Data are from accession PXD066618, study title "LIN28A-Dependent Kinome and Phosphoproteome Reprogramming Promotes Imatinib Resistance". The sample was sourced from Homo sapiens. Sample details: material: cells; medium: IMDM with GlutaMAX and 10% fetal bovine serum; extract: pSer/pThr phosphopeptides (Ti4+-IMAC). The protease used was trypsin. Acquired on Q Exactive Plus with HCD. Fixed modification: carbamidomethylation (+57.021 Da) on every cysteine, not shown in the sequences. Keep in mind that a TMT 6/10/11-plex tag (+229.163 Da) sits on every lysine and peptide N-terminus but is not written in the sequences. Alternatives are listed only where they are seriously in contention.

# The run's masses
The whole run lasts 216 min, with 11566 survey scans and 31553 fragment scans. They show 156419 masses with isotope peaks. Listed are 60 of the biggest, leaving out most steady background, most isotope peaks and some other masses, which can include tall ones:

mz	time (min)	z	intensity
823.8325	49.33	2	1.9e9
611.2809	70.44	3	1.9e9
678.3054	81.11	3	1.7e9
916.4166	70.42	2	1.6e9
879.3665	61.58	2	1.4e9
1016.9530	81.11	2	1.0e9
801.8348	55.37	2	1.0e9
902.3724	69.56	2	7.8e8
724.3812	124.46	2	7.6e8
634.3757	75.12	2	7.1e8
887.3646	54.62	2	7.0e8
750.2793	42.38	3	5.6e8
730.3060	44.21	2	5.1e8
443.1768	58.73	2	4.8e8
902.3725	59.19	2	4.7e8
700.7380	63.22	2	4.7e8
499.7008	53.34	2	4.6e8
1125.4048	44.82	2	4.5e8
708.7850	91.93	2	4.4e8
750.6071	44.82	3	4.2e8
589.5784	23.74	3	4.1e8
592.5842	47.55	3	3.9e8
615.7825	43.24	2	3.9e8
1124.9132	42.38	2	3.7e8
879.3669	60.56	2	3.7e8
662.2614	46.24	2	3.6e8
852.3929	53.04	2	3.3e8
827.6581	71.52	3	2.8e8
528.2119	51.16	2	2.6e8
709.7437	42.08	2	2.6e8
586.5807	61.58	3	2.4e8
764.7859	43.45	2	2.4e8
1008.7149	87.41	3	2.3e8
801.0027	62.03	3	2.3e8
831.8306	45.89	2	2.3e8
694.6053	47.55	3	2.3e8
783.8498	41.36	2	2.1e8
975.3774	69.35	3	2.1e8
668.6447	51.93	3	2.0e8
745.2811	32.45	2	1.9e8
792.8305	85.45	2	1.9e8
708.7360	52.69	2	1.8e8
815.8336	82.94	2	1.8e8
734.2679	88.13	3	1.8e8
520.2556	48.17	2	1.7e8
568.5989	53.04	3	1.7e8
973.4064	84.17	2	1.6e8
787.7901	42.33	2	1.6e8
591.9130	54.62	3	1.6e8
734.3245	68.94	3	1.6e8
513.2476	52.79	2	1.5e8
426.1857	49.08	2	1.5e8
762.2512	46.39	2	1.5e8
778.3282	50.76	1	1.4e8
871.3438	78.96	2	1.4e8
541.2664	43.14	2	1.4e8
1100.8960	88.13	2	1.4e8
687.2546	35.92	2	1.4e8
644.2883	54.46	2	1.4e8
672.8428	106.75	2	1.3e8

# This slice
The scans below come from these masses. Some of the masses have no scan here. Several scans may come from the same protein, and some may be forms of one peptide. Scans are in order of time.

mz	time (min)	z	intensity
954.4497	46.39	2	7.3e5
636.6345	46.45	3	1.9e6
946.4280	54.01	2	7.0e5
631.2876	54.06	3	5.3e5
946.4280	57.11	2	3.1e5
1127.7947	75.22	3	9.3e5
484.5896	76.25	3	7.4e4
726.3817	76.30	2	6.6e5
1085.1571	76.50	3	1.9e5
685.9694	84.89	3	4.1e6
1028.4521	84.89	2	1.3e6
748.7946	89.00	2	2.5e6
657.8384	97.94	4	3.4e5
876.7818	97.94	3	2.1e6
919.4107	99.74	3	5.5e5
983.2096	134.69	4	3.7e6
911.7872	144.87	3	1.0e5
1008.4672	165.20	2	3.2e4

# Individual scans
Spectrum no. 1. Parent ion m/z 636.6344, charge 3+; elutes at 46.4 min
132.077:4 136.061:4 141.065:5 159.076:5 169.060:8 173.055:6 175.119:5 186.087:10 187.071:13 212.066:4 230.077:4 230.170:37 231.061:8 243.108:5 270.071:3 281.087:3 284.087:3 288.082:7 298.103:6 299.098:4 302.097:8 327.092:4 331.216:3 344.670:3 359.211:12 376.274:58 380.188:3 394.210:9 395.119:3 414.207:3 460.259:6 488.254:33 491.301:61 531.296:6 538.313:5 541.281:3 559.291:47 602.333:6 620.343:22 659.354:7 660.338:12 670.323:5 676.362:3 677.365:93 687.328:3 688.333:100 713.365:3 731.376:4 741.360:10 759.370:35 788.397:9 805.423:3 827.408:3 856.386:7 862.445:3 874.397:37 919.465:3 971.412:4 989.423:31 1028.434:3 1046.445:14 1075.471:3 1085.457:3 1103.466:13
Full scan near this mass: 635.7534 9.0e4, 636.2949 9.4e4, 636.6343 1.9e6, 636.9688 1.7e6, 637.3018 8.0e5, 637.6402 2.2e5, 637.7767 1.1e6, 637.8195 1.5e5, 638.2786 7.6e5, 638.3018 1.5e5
Assigned peaks: internal AD-CO 159.076, internal DG 173.055, internal GQ 186.087, internal AD 187.071, internal DGG 230.077, tag ion 230.170, internal DD 231.061, internal GGQ 243.108, internal DDG 288.082, internal ADD 302.097, a1 331.216, b1 359.211, y1 376.274, y5-H2O++ 394.210, a2 460.259, b2 488.254, y2 491.301, a3 531.296, b3-H2O 541.281, b3 559.291, y3-H2O 602.333, y3 620.343, y4-H2O 659.354, y4-NH3 660.338, b4-H2O 670.323, y4 677.365, b4 688.333, a5 731.376, b5-H2O 741.360, b5 759.370, y5-NH3 788.397, y5 805.423, b6-H2O 856.386, y6 862.445, b6 874.397, y7 919.465, b7-H2O 971.412, b7 989.423, b8-H2O 1028.434, b8 1046.445, a9 1075.471, b9-H2O 1085.457, b9 1103.466
Call: EEAEADDGGQGEDK (99%)
From: Midasin (MDN1, Q9NU22)

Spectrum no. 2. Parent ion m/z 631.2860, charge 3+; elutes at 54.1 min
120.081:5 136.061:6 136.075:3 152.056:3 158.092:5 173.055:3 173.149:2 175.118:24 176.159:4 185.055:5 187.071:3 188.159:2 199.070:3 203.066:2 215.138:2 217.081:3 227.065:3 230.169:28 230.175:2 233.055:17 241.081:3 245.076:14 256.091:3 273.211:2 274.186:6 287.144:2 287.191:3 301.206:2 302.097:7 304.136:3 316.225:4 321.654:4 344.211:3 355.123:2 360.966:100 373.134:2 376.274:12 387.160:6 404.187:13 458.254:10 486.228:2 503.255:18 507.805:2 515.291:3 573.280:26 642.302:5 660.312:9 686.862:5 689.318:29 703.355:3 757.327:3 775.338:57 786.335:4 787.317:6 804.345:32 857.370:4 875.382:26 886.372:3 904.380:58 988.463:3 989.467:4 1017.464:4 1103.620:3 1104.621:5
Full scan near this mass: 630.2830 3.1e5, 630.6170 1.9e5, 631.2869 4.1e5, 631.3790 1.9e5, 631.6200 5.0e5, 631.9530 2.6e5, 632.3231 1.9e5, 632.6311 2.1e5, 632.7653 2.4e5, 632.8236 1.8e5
Assigned peaks: y1-NH3 158.092, internal N[Deamidated]G 173.055, y1 175.118, internal DS-H2O 185.055, internal AN[Deamidated] 187.071, internal DS 203.066, internal DE-CO 217.081, internal DE-H2O 227.065, tag ion 230.169, internal DE 245.076, b1 287.191, internal N[Deamidated]GE 302.097, b2 344.211, internal AN[Deamidated]GE 373.134, y4-NH3 387.160, y4 404.187, b3 458.254, y5-NH3 486.228, y5 503.255, b4 573.280, b5-H2O 642.302, b5 660.312, y7 689.318, b6-H2O 757.327, b6 775.338, y8-H2O 786.335, y8-NH3 787.317, y8 804.345, y9-H2O 857.370, y9 875.382, b7-H2O 886.372, b7 904.380, y10 988.463, a8 989.467, b8 1017.464
Call: GGNDSDELAN[Deamidated]GEVGGDR (99%)
From: Transport and Golgi organization protein 1 homolog (MIA3, Q5JRA6)

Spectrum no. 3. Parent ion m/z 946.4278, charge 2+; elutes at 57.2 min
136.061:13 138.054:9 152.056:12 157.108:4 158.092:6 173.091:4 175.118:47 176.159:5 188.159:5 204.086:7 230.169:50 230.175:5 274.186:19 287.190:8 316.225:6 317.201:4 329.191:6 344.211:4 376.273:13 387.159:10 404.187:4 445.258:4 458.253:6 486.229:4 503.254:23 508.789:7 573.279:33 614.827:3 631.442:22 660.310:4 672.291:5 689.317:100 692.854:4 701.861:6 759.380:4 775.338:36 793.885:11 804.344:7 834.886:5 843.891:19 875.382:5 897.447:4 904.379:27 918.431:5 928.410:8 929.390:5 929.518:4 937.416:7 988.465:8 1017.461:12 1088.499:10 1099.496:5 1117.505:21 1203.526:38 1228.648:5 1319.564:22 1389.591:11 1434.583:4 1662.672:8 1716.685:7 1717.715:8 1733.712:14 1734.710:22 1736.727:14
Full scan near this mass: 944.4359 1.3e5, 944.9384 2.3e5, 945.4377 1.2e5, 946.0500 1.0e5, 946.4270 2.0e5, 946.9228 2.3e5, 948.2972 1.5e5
Same neutral mass as scan 2, at another charge, but 3 min later. Shared peaks include that scan's b8, y1, y4, y5, y7, y8, y9 and y10.
Assigned peaks: y1-H2O 157.108, y1-NH3 158.092, y1 175.118, tag ion 230.169, b1 287.190, b2 344.211, y4-NH3 387.159, y4 404.187, b3 458.253, y5-NH3 486.229, y5 503.254, b4 573.279, b5 660.310, y7-NH3 672.291, y7 689.317, b6 775.338, y8 804.344, y9 875.382, b7 904.379, precursor-H2O++ 937.416, y10 988.465, b8 1017.461, b9 1088.499, y11-H2O 1099.496, y11 1117.505, b10 1203.526, y13 1319.564, b12 1389.591, y14 1434.583, b16 1717.715
Call: GGNDSDELAN[Deamidated]GEVGGDR (99%)
From: Transport and Golgi organization protein 1 homolog (MIA3, Q5JRA6)

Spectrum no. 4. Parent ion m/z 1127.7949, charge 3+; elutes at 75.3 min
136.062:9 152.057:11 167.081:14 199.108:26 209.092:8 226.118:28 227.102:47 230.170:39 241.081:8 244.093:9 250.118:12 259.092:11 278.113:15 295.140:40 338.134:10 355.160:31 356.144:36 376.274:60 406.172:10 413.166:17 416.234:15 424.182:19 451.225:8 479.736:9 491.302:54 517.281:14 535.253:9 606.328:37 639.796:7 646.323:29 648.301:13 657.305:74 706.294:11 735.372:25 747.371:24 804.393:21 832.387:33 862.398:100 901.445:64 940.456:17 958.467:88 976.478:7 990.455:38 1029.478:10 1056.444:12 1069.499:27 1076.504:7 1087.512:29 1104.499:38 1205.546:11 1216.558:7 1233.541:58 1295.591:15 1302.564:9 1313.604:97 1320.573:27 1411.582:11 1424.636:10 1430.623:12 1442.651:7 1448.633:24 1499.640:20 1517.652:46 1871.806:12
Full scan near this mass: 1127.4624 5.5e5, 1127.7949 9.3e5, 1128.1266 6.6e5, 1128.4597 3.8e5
Assigned peaks: internal EP-CO 199.108, internal EP-H2O 209.092, internal PQ 226.118, internal EP 227.102, tag ion 230.170, internal EE-H2O 241.081, internal DQ 244.093, internal EE 259.092, internal EPE-H2O 338.134, internal PQE 355.160, internal EPE 356.144, y1 376.274, internal PEEG 413.166, b2 416.234, y6-H3PO4++ 451.225, y7-H3PO4++ 479.736, y2 491.302, b3 517.281, y3 606.328, b4 646.323, y10-H3PO4++ 657.305, y10++ 706.294, y4 735.372, b5 747.371, y5-H3PO4 804.393, b6 862.398, y6-H3PO4 901.445, y7-H3PO4 958.467, b7 990.455, y7 1056.444, a8 1076.504, y8-H3PO4 1087.512, b8 1104.499, a9 1205.546, y9-H3PO4 1216.558, b9 1233.541, b10-H2O 1302.564, y10-H3PO4 1313.604, b10 1320.573, y10 1411.582, b11-H2O 1430.623, y11-H3PO4 1442.651, b11 1448.633, b12-H3PO4 1517.652, b15-H3PO4 1871.806
Call: GETETDQNESQS[Phospho]PQEPEEGPS[Phospho]EDDK picked at isotope +1 (99%)
From: Midasin (MDN1, Q9NU22)

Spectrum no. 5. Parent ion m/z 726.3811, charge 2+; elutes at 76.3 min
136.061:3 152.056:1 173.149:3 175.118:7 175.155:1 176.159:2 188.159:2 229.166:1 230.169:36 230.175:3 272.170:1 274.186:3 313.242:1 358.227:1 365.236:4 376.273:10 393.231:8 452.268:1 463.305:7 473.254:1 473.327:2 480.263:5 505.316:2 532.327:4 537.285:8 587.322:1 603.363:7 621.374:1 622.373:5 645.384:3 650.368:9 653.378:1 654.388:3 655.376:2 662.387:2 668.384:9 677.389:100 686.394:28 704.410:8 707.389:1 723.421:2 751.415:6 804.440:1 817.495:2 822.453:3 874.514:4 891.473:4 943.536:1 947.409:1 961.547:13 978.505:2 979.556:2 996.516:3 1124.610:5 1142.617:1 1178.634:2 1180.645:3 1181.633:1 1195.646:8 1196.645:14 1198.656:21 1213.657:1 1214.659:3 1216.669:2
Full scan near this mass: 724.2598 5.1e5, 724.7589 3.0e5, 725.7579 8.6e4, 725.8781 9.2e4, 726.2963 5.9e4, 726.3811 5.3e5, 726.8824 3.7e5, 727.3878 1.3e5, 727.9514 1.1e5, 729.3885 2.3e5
Assigned peaks: tag ion 230.169, a1 365.236, y1 376.273, b1 393.231, a2 452.268, y2 463.305, b2 480.263, y3-H3PO4 532.327, b3 537.285, y4-H3PO4 603.363, a4 622.373, b4 650.368, precursor-H3PO4++ 677.389, y5-H3PO4 704.410, a5 723.421, b5 751.415, b6-H2O 804.440, y6-H3PO4 817.495, b6 822.453, y7-H3PO4 874.514, b7-H3PO4 891.473, y8-H3PO4 961.547, b8-H3PO4 978.505
Call: YSGLTAS[Phospho]SK (99%)
From: Uncharacterized protein KIAA1143 (KIAA1143, Q96AT1)

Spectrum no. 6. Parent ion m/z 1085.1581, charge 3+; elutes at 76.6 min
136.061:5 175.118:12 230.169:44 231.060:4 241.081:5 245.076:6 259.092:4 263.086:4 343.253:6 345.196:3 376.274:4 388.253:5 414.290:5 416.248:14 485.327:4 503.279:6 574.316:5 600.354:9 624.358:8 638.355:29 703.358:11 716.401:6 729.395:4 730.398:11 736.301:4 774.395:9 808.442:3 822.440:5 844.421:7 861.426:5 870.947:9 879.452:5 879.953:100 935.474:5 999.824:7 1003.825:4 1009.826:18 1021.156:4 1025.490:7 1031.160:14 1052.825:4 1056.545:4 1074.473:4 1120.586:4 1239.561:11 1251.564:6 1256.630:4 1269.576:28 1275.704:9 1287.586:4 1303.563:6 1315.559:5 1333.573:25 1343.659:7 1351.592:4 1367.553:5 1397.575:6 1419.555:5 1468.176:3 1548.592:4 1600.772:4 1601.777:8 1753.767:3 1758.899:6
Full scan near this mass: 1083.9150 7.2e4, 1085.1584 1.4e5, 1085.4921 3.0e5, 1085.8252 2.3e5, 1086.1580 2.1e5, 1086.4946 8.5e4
Assigned peaks: y1 175.118, tag ion 230.169, a1 388.253, b1 416.248, b2 503.279, b3 574.316, b8++ 638.355, b4 703.358, b10++ 730.398, b5 774.395, b12++ 822.440, b6 861.426, b13-H2O++ 870.947, b13++ 879.953, b8 1275.704, y14-H3PO4 1397.575, b13 1758.899
Call: WSAEASGKPSPSDPGS[Phospho]GTATM[Oxidation]M[Oxidation]NSSSR (20%); or WSAEASGKPSPSDPGSGTATM[Oxidation]M[Oxidation]NS[Phospho]SSR (15%); or WSAEASGKPSPSDPGSGTATM[Oxidation]M[Oxidation]NSS[Phospho]SR (15%); or WSAEASGKPSPSDPGSGTATM[Oxidation]M[Oxidation]NSSS[Phospho]R (15%)
Positional isomers that this scan does not fully resolve.
From: Transport and Golgi organization protein 1 homolog (MIA3, Q5JRA6), if the peptide is right

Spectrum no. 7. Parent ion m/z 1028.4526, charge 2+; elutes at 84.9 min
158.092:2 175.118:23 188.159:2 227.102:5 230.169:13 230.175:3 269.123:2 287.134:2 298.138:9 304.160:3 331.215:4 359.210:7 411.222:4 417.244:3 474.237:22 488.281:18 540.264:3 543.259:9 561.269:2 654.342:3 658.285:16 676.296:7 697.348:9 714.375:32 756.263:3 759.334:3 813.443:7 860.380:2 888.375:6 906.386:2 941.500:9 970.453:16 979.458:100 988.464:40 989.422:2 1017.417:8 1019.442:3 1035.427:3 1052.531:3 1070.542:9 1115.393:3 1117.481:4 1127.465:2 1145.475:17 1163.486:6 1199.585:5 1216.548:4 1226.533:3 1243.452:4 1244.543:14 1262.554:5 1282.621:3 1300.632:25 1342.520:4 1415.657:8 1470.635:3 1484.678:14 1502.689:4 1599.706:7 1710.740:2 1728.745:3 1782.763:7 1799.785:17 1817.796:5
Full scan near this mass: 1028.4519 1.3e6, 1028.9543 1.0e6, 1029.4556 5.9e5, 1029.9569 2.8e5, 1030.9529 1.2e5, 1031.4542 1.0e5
Assigned peaks: y1-NH3 158.092, y1 175.118, internal PE 227.102, tag ion 230.169, y2-NH3 287.134, internal PEA 298.138, y2 304.160, a1 331.215, b1 359.210, internal PEAL 411.222, y3 417.244, b2 474.237, y4 488.281, internal PEALE 540.264, b3-H3PO4 543.259, b4-H3PO4 658.285, y6-NH3 697.348, y6 714.375, b4 756.263, b5-H3PO4 759.334, y7 813.443, b6-H3PO4 888.375, y8 941.500, precursor-H3PO4++ 979.458, b7-H3PO4 1017.417, precursor-H2O++ 1019.442, y9-H2O 1052.531, y9 1070.542, b7 1115.393, b8-H3PO4 1145.475, y10 1199.585, b8 1243.452, b9-H3PO4 1244.543, y11-H2O 1282.621, y11 1300.632, b9 1342.520, y12 1415.657, b11-H3PO4 1470.635, y13-H3PO4 1484.678, y14-H3PO4 1599.706
Call: EDS[Phospho]DTEEQVPEALER (95%)
From: Midasin (MDN1, Q9NU22)

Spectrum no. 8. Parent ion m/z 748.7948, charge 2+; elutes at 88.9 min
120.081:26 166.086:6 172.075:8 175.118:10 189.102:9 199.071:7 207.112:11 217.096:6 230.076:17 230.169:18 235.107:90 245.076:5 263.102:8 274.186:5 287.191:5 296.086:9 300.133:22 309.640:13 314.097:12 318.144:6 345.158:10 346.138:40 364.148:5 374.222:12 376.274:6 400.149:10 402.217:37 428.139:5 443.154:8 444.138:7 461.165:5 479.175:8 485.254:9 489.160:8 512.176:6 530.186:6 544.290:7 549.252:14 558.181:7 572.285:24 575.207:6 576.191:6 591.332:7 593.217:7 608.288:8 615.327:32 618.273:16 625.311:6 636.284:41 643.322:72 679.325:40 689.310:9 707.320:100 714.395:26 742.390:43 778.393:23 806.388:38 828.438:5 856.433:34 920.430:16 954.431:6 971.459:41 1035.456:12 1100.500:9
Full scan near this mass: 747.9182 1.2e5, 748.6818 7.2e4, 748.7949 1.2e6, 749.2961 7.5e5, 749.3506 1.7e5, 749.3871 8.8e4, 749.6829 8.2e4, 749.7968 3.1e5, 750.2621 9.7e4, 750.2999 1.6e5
Assigned peaks: imm. F 120.081, y1 166.086, tag ion 230.169, y2-H3PO4 235.107, b1 287.191, y3-H3PO4 364.148, a2 374.222, b2 402.217, y4-H3PO4 479.175, b3-CH4SO 485.254, b3 549.252, b4-CH4SO 572.285, y5-H3PO4 593.217, a4 608.288, b4-H2O 618.273, b4 636.284, b5-CH4SO 643.322, a5 679.325, b5-H2O 689.310, b5 707.320, b6-CH4SO 742.390, a6 778.393, b6 806.388, b7-CH4SO 856.433, b7 920.430, b8-CH4SO 971.459, b8 1035.456, b9-CH4SO 1100.500
Call: GDM[Oxidation]SAVNDES[Phospho]F (99%)
From: RING1 and YY1-binding protein (RYBP, Q8N488)

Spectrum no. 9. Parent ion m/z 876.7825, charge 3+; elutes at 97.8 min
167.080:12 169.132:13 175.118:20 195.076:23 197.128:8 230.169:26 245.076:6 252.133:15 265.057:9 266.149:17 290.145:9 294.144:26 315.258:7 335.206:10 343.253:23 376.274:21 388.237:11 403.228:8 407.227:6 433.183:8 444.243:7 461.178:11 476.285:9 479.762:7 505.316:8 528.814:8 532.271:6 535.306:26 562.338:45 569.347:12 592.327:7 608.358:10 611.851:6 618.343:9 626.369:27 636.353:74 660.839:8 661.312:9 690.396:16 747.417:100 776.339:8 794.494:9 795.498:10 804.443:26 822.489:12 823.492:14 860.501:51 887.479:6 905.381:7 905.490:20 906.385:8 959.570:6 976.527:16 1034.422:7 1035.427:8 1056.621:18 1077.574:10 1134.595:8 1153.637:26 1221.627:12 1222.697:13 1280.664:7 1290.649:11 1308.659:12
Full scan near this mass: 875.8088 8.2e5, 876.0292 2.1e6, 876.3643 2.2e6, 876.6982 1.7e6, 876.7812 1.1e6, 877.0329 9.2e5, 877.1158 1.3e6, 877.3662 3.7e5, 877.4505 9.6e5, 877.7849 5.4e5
Assigned peaks: internal PV-CO 169.132, internal PV 197.128, tag ion 230.169, internal PS[Phospho] 265.057, y1 376.274, b2 388.237, internal PS[Phospho]PV 461.178, y2 505.316, y8++ 528.814, b3 535.306, y3 562.338, a4 608.358, y10-H3PO4++ 611.851, b4-H2O 618.343, b4 636.353, y10++ 660.839, y4 690.396, y5 747.417, b6 804.443, y6 860.501, b7-H2O 887.479, b7 905.490, y7 959.570, b8 976.527, y8 1056.621, b9 1077.574, b10 1134.595, b11 1221.627, y10-H3PO4 1222.697, a12 1280.664, b12-H2O 1290.649, b12 1308.659
Call: SAFTPATATGSSPS[Phospho]PVLGQGEK (99%)
From: Intersectin-1 (ITSN1, Q15811)

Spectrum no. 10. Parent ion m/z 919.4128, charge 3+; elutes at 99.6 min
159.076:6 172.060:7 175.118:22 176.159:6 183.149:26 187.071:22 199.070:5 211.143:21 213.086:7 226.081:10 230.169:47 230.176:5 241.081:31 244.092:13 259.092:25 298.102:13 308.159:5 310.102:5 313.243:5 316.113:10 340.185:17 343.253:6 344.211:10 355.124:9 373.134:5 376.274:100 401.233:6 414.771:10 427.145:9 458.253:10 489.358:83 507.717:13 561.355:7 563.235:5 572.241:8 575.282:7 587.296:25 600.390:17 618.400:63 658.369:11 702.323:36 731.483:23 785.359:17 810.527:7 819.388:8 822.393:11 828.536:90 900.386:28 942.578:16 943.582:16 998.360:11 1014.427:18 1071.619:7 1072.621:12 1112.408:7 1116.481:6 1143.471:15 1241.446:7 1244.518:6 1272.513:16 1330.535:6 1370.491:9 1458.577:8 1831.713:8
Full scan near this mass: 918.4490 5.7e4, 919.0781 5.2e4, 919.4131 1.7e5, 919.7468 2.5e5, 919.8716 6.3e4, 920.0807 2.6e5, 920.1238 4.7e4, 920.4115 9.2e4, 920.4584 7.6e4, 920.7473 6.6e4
Assigned peaks: internal GE-CO 159.076, internal PL-CO 183.149, internal GE 187.071, internal PL 211.143, internal NE-H2O 226.081, tag ion 230.169, internal EE-H2O 241.081, internal NE 244.092, internal EE 259.092, internal EEG-H2O 298.102, internal EEG 316.113, internal PLE 340.185, b1 344.211, internal NEE-H2O 355.124, internal NEE 373.134, y1 376.274, b2 401.233, y5++ 414.771, b3 458.253, y2 489.358, b4 587.296, y3-H2O 600.390, y3 618.400, b5 702.323, y4 731.483, b6-H3PO4 785.359, y5-H2O 810.527, y5 828.536, b7-H3PO4 900.386, y6 942.578, y6 isotope 943.582, b7 998.360, b8-H3PO4 1014.427, y7 1071.619, b8 1112.408, b9-H3PO4 1143.471, b9 1241.446, b10-H3PO4 1272.513, b10 1370.491, b12-H3PO4 1458.577
Call: NGGEDT[Phospho]DNEEGEEENPLEIK (99%)
From: Midasin (MDN1, Q9NU22)

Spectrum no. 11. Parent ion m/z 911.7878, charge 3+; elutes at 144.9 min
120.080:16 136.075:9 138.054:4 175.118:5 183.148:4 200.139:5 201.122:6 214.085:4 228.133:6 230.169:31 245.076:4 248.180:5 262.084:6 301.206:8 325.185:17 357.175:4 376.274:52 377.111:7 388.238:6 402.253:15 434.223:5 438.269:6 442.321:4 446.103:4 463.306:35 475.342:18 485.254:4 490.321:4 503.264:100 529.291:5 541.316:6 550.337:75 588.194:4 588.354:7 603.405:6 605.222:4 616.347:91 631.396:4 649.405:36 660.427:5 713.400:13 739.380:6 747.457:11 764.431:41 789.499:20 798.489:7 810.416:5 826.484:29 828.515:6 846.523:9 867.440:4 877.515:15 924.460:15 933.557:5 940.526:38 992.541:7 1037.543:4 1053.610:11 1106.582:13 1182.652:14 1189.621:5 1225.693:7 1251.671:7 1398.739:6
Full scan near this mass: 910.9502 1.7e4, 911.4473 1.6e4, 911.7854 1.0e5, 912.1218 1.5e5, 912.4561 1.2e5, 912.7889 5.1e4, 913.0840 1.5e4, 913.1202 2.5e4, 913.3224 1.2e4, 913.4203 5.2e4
Assigned peaks: imm. F 120.080, tag ion 230.169, y1 376.274, y2 475.342, b2 490.321, b3 603.405, b4 660.427, b5 747.457, y5 789.499, b6-H2O 828.515, b6 846.523, b7 933.557
Call: FIIGSVSEDNS[Phospho]EDEISNLVK (75%); or FIIGSVS[Phospho]EDNSEDEISNLVK (10%)
Positional isomers that this scan does not fully resolve.
From: Acetyl-CoA carboxylase 1 (ACACA, Q13085)

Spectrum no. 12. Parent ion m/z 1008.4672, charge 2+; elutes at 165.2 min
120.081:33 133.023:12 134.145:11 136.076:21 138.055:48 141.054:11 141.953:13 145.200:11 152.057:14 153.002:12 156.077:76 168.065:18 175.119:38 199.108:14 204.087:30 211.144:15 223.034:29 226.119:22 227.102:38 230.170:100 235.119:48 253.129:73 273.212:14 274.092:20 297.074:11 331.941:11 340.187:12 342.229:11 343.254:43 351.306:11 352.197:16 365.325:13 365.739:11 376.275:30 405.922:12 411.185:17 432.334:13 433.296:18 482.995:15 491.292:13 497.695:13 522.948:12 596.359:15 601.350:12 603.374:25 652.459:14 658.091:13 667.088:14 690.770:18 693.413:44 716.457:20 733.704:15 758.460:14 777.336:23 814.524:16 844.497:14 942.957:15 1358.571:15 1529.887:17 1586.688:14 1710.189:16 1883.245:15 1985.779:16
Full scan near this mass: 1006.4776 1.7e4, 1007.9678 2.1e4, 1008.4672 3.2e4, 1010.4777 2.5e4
Assigned peaks: no assignments
Call: no peptide assigned

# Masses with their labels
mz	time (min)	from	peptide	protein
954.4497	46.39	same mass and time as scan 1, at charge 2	EEAEADDGGQGEDK	MDN1
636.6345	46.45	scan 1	EEAEADDGGQGEDK	MDN1
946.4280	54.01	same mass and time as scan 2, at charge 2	GGNDSDELAN[Deamidated]GEVGGDR	MIA3
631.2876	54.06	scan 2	GGNDSDELAN[Deamidated]GEVGGDR	MIA3
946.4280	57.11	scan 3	GGNDSDELAN[Deamidated]GEVGGDR	MIA3
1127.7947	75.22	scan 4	GETETDQNESQS[Phospho]PQEPEEGPS[Phospho]EDDK picked at isotope +1	MDN1
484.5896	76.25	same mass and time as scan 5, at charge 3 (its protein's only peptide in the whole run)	YSGLTAS[Phospho]SK	KIAA1143 (rests on one peptide)
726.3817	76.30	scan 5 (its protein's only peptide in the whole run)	YSGLTAS[Phospho]SK	KIAA1143 (rests on one peptide)
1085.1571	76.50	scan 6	WSAEASGKPSPSDPGS[Phospho]GTATM[Oxidation]M[Oxidation]NSSSR (only a guess)	MIA3, if the peptide is right
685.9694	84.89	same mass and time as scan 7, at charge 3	EDS[Phospho]DTEEQVPEALER	MDN1
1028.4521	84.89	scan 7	EDS[Phospho]DTEEQVPEALER	MDN1
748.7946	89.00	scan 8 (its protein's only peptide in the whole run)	GDM[Oxidation]SAVNDES[Phospho]F	RYBP (rests on one peptide)
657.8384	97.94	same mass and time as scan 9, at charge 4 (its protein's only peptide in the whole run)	SAFTPATATGSSPS[Phospho]PVLGQGEK	ITSN1 (rests on one peptide)
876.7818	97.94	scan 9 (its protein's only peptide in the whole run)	SAFTPATATGSSPS[Phospho]PVLGQGEK	ITSN1 (rests on one peptide)
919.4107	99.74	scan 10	NGGEDT[Phospho]DNEEGEEENPLEIK	MDN1
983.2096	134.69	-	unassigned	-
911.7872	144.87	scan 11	FIIGSVSEDNS[Phospho]EDEISNLVK (site uncertain)	ACACA
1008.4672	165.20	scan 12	unassigned	-

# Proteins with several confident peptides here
- Scans 1, 4, 7 and 10: 4 peptides of Midasin (MDN1, Q9NU22). These scans cover residues 4835-4848, 4893-4912, 4926-4950 and 5013-5027 of its 5596 residues.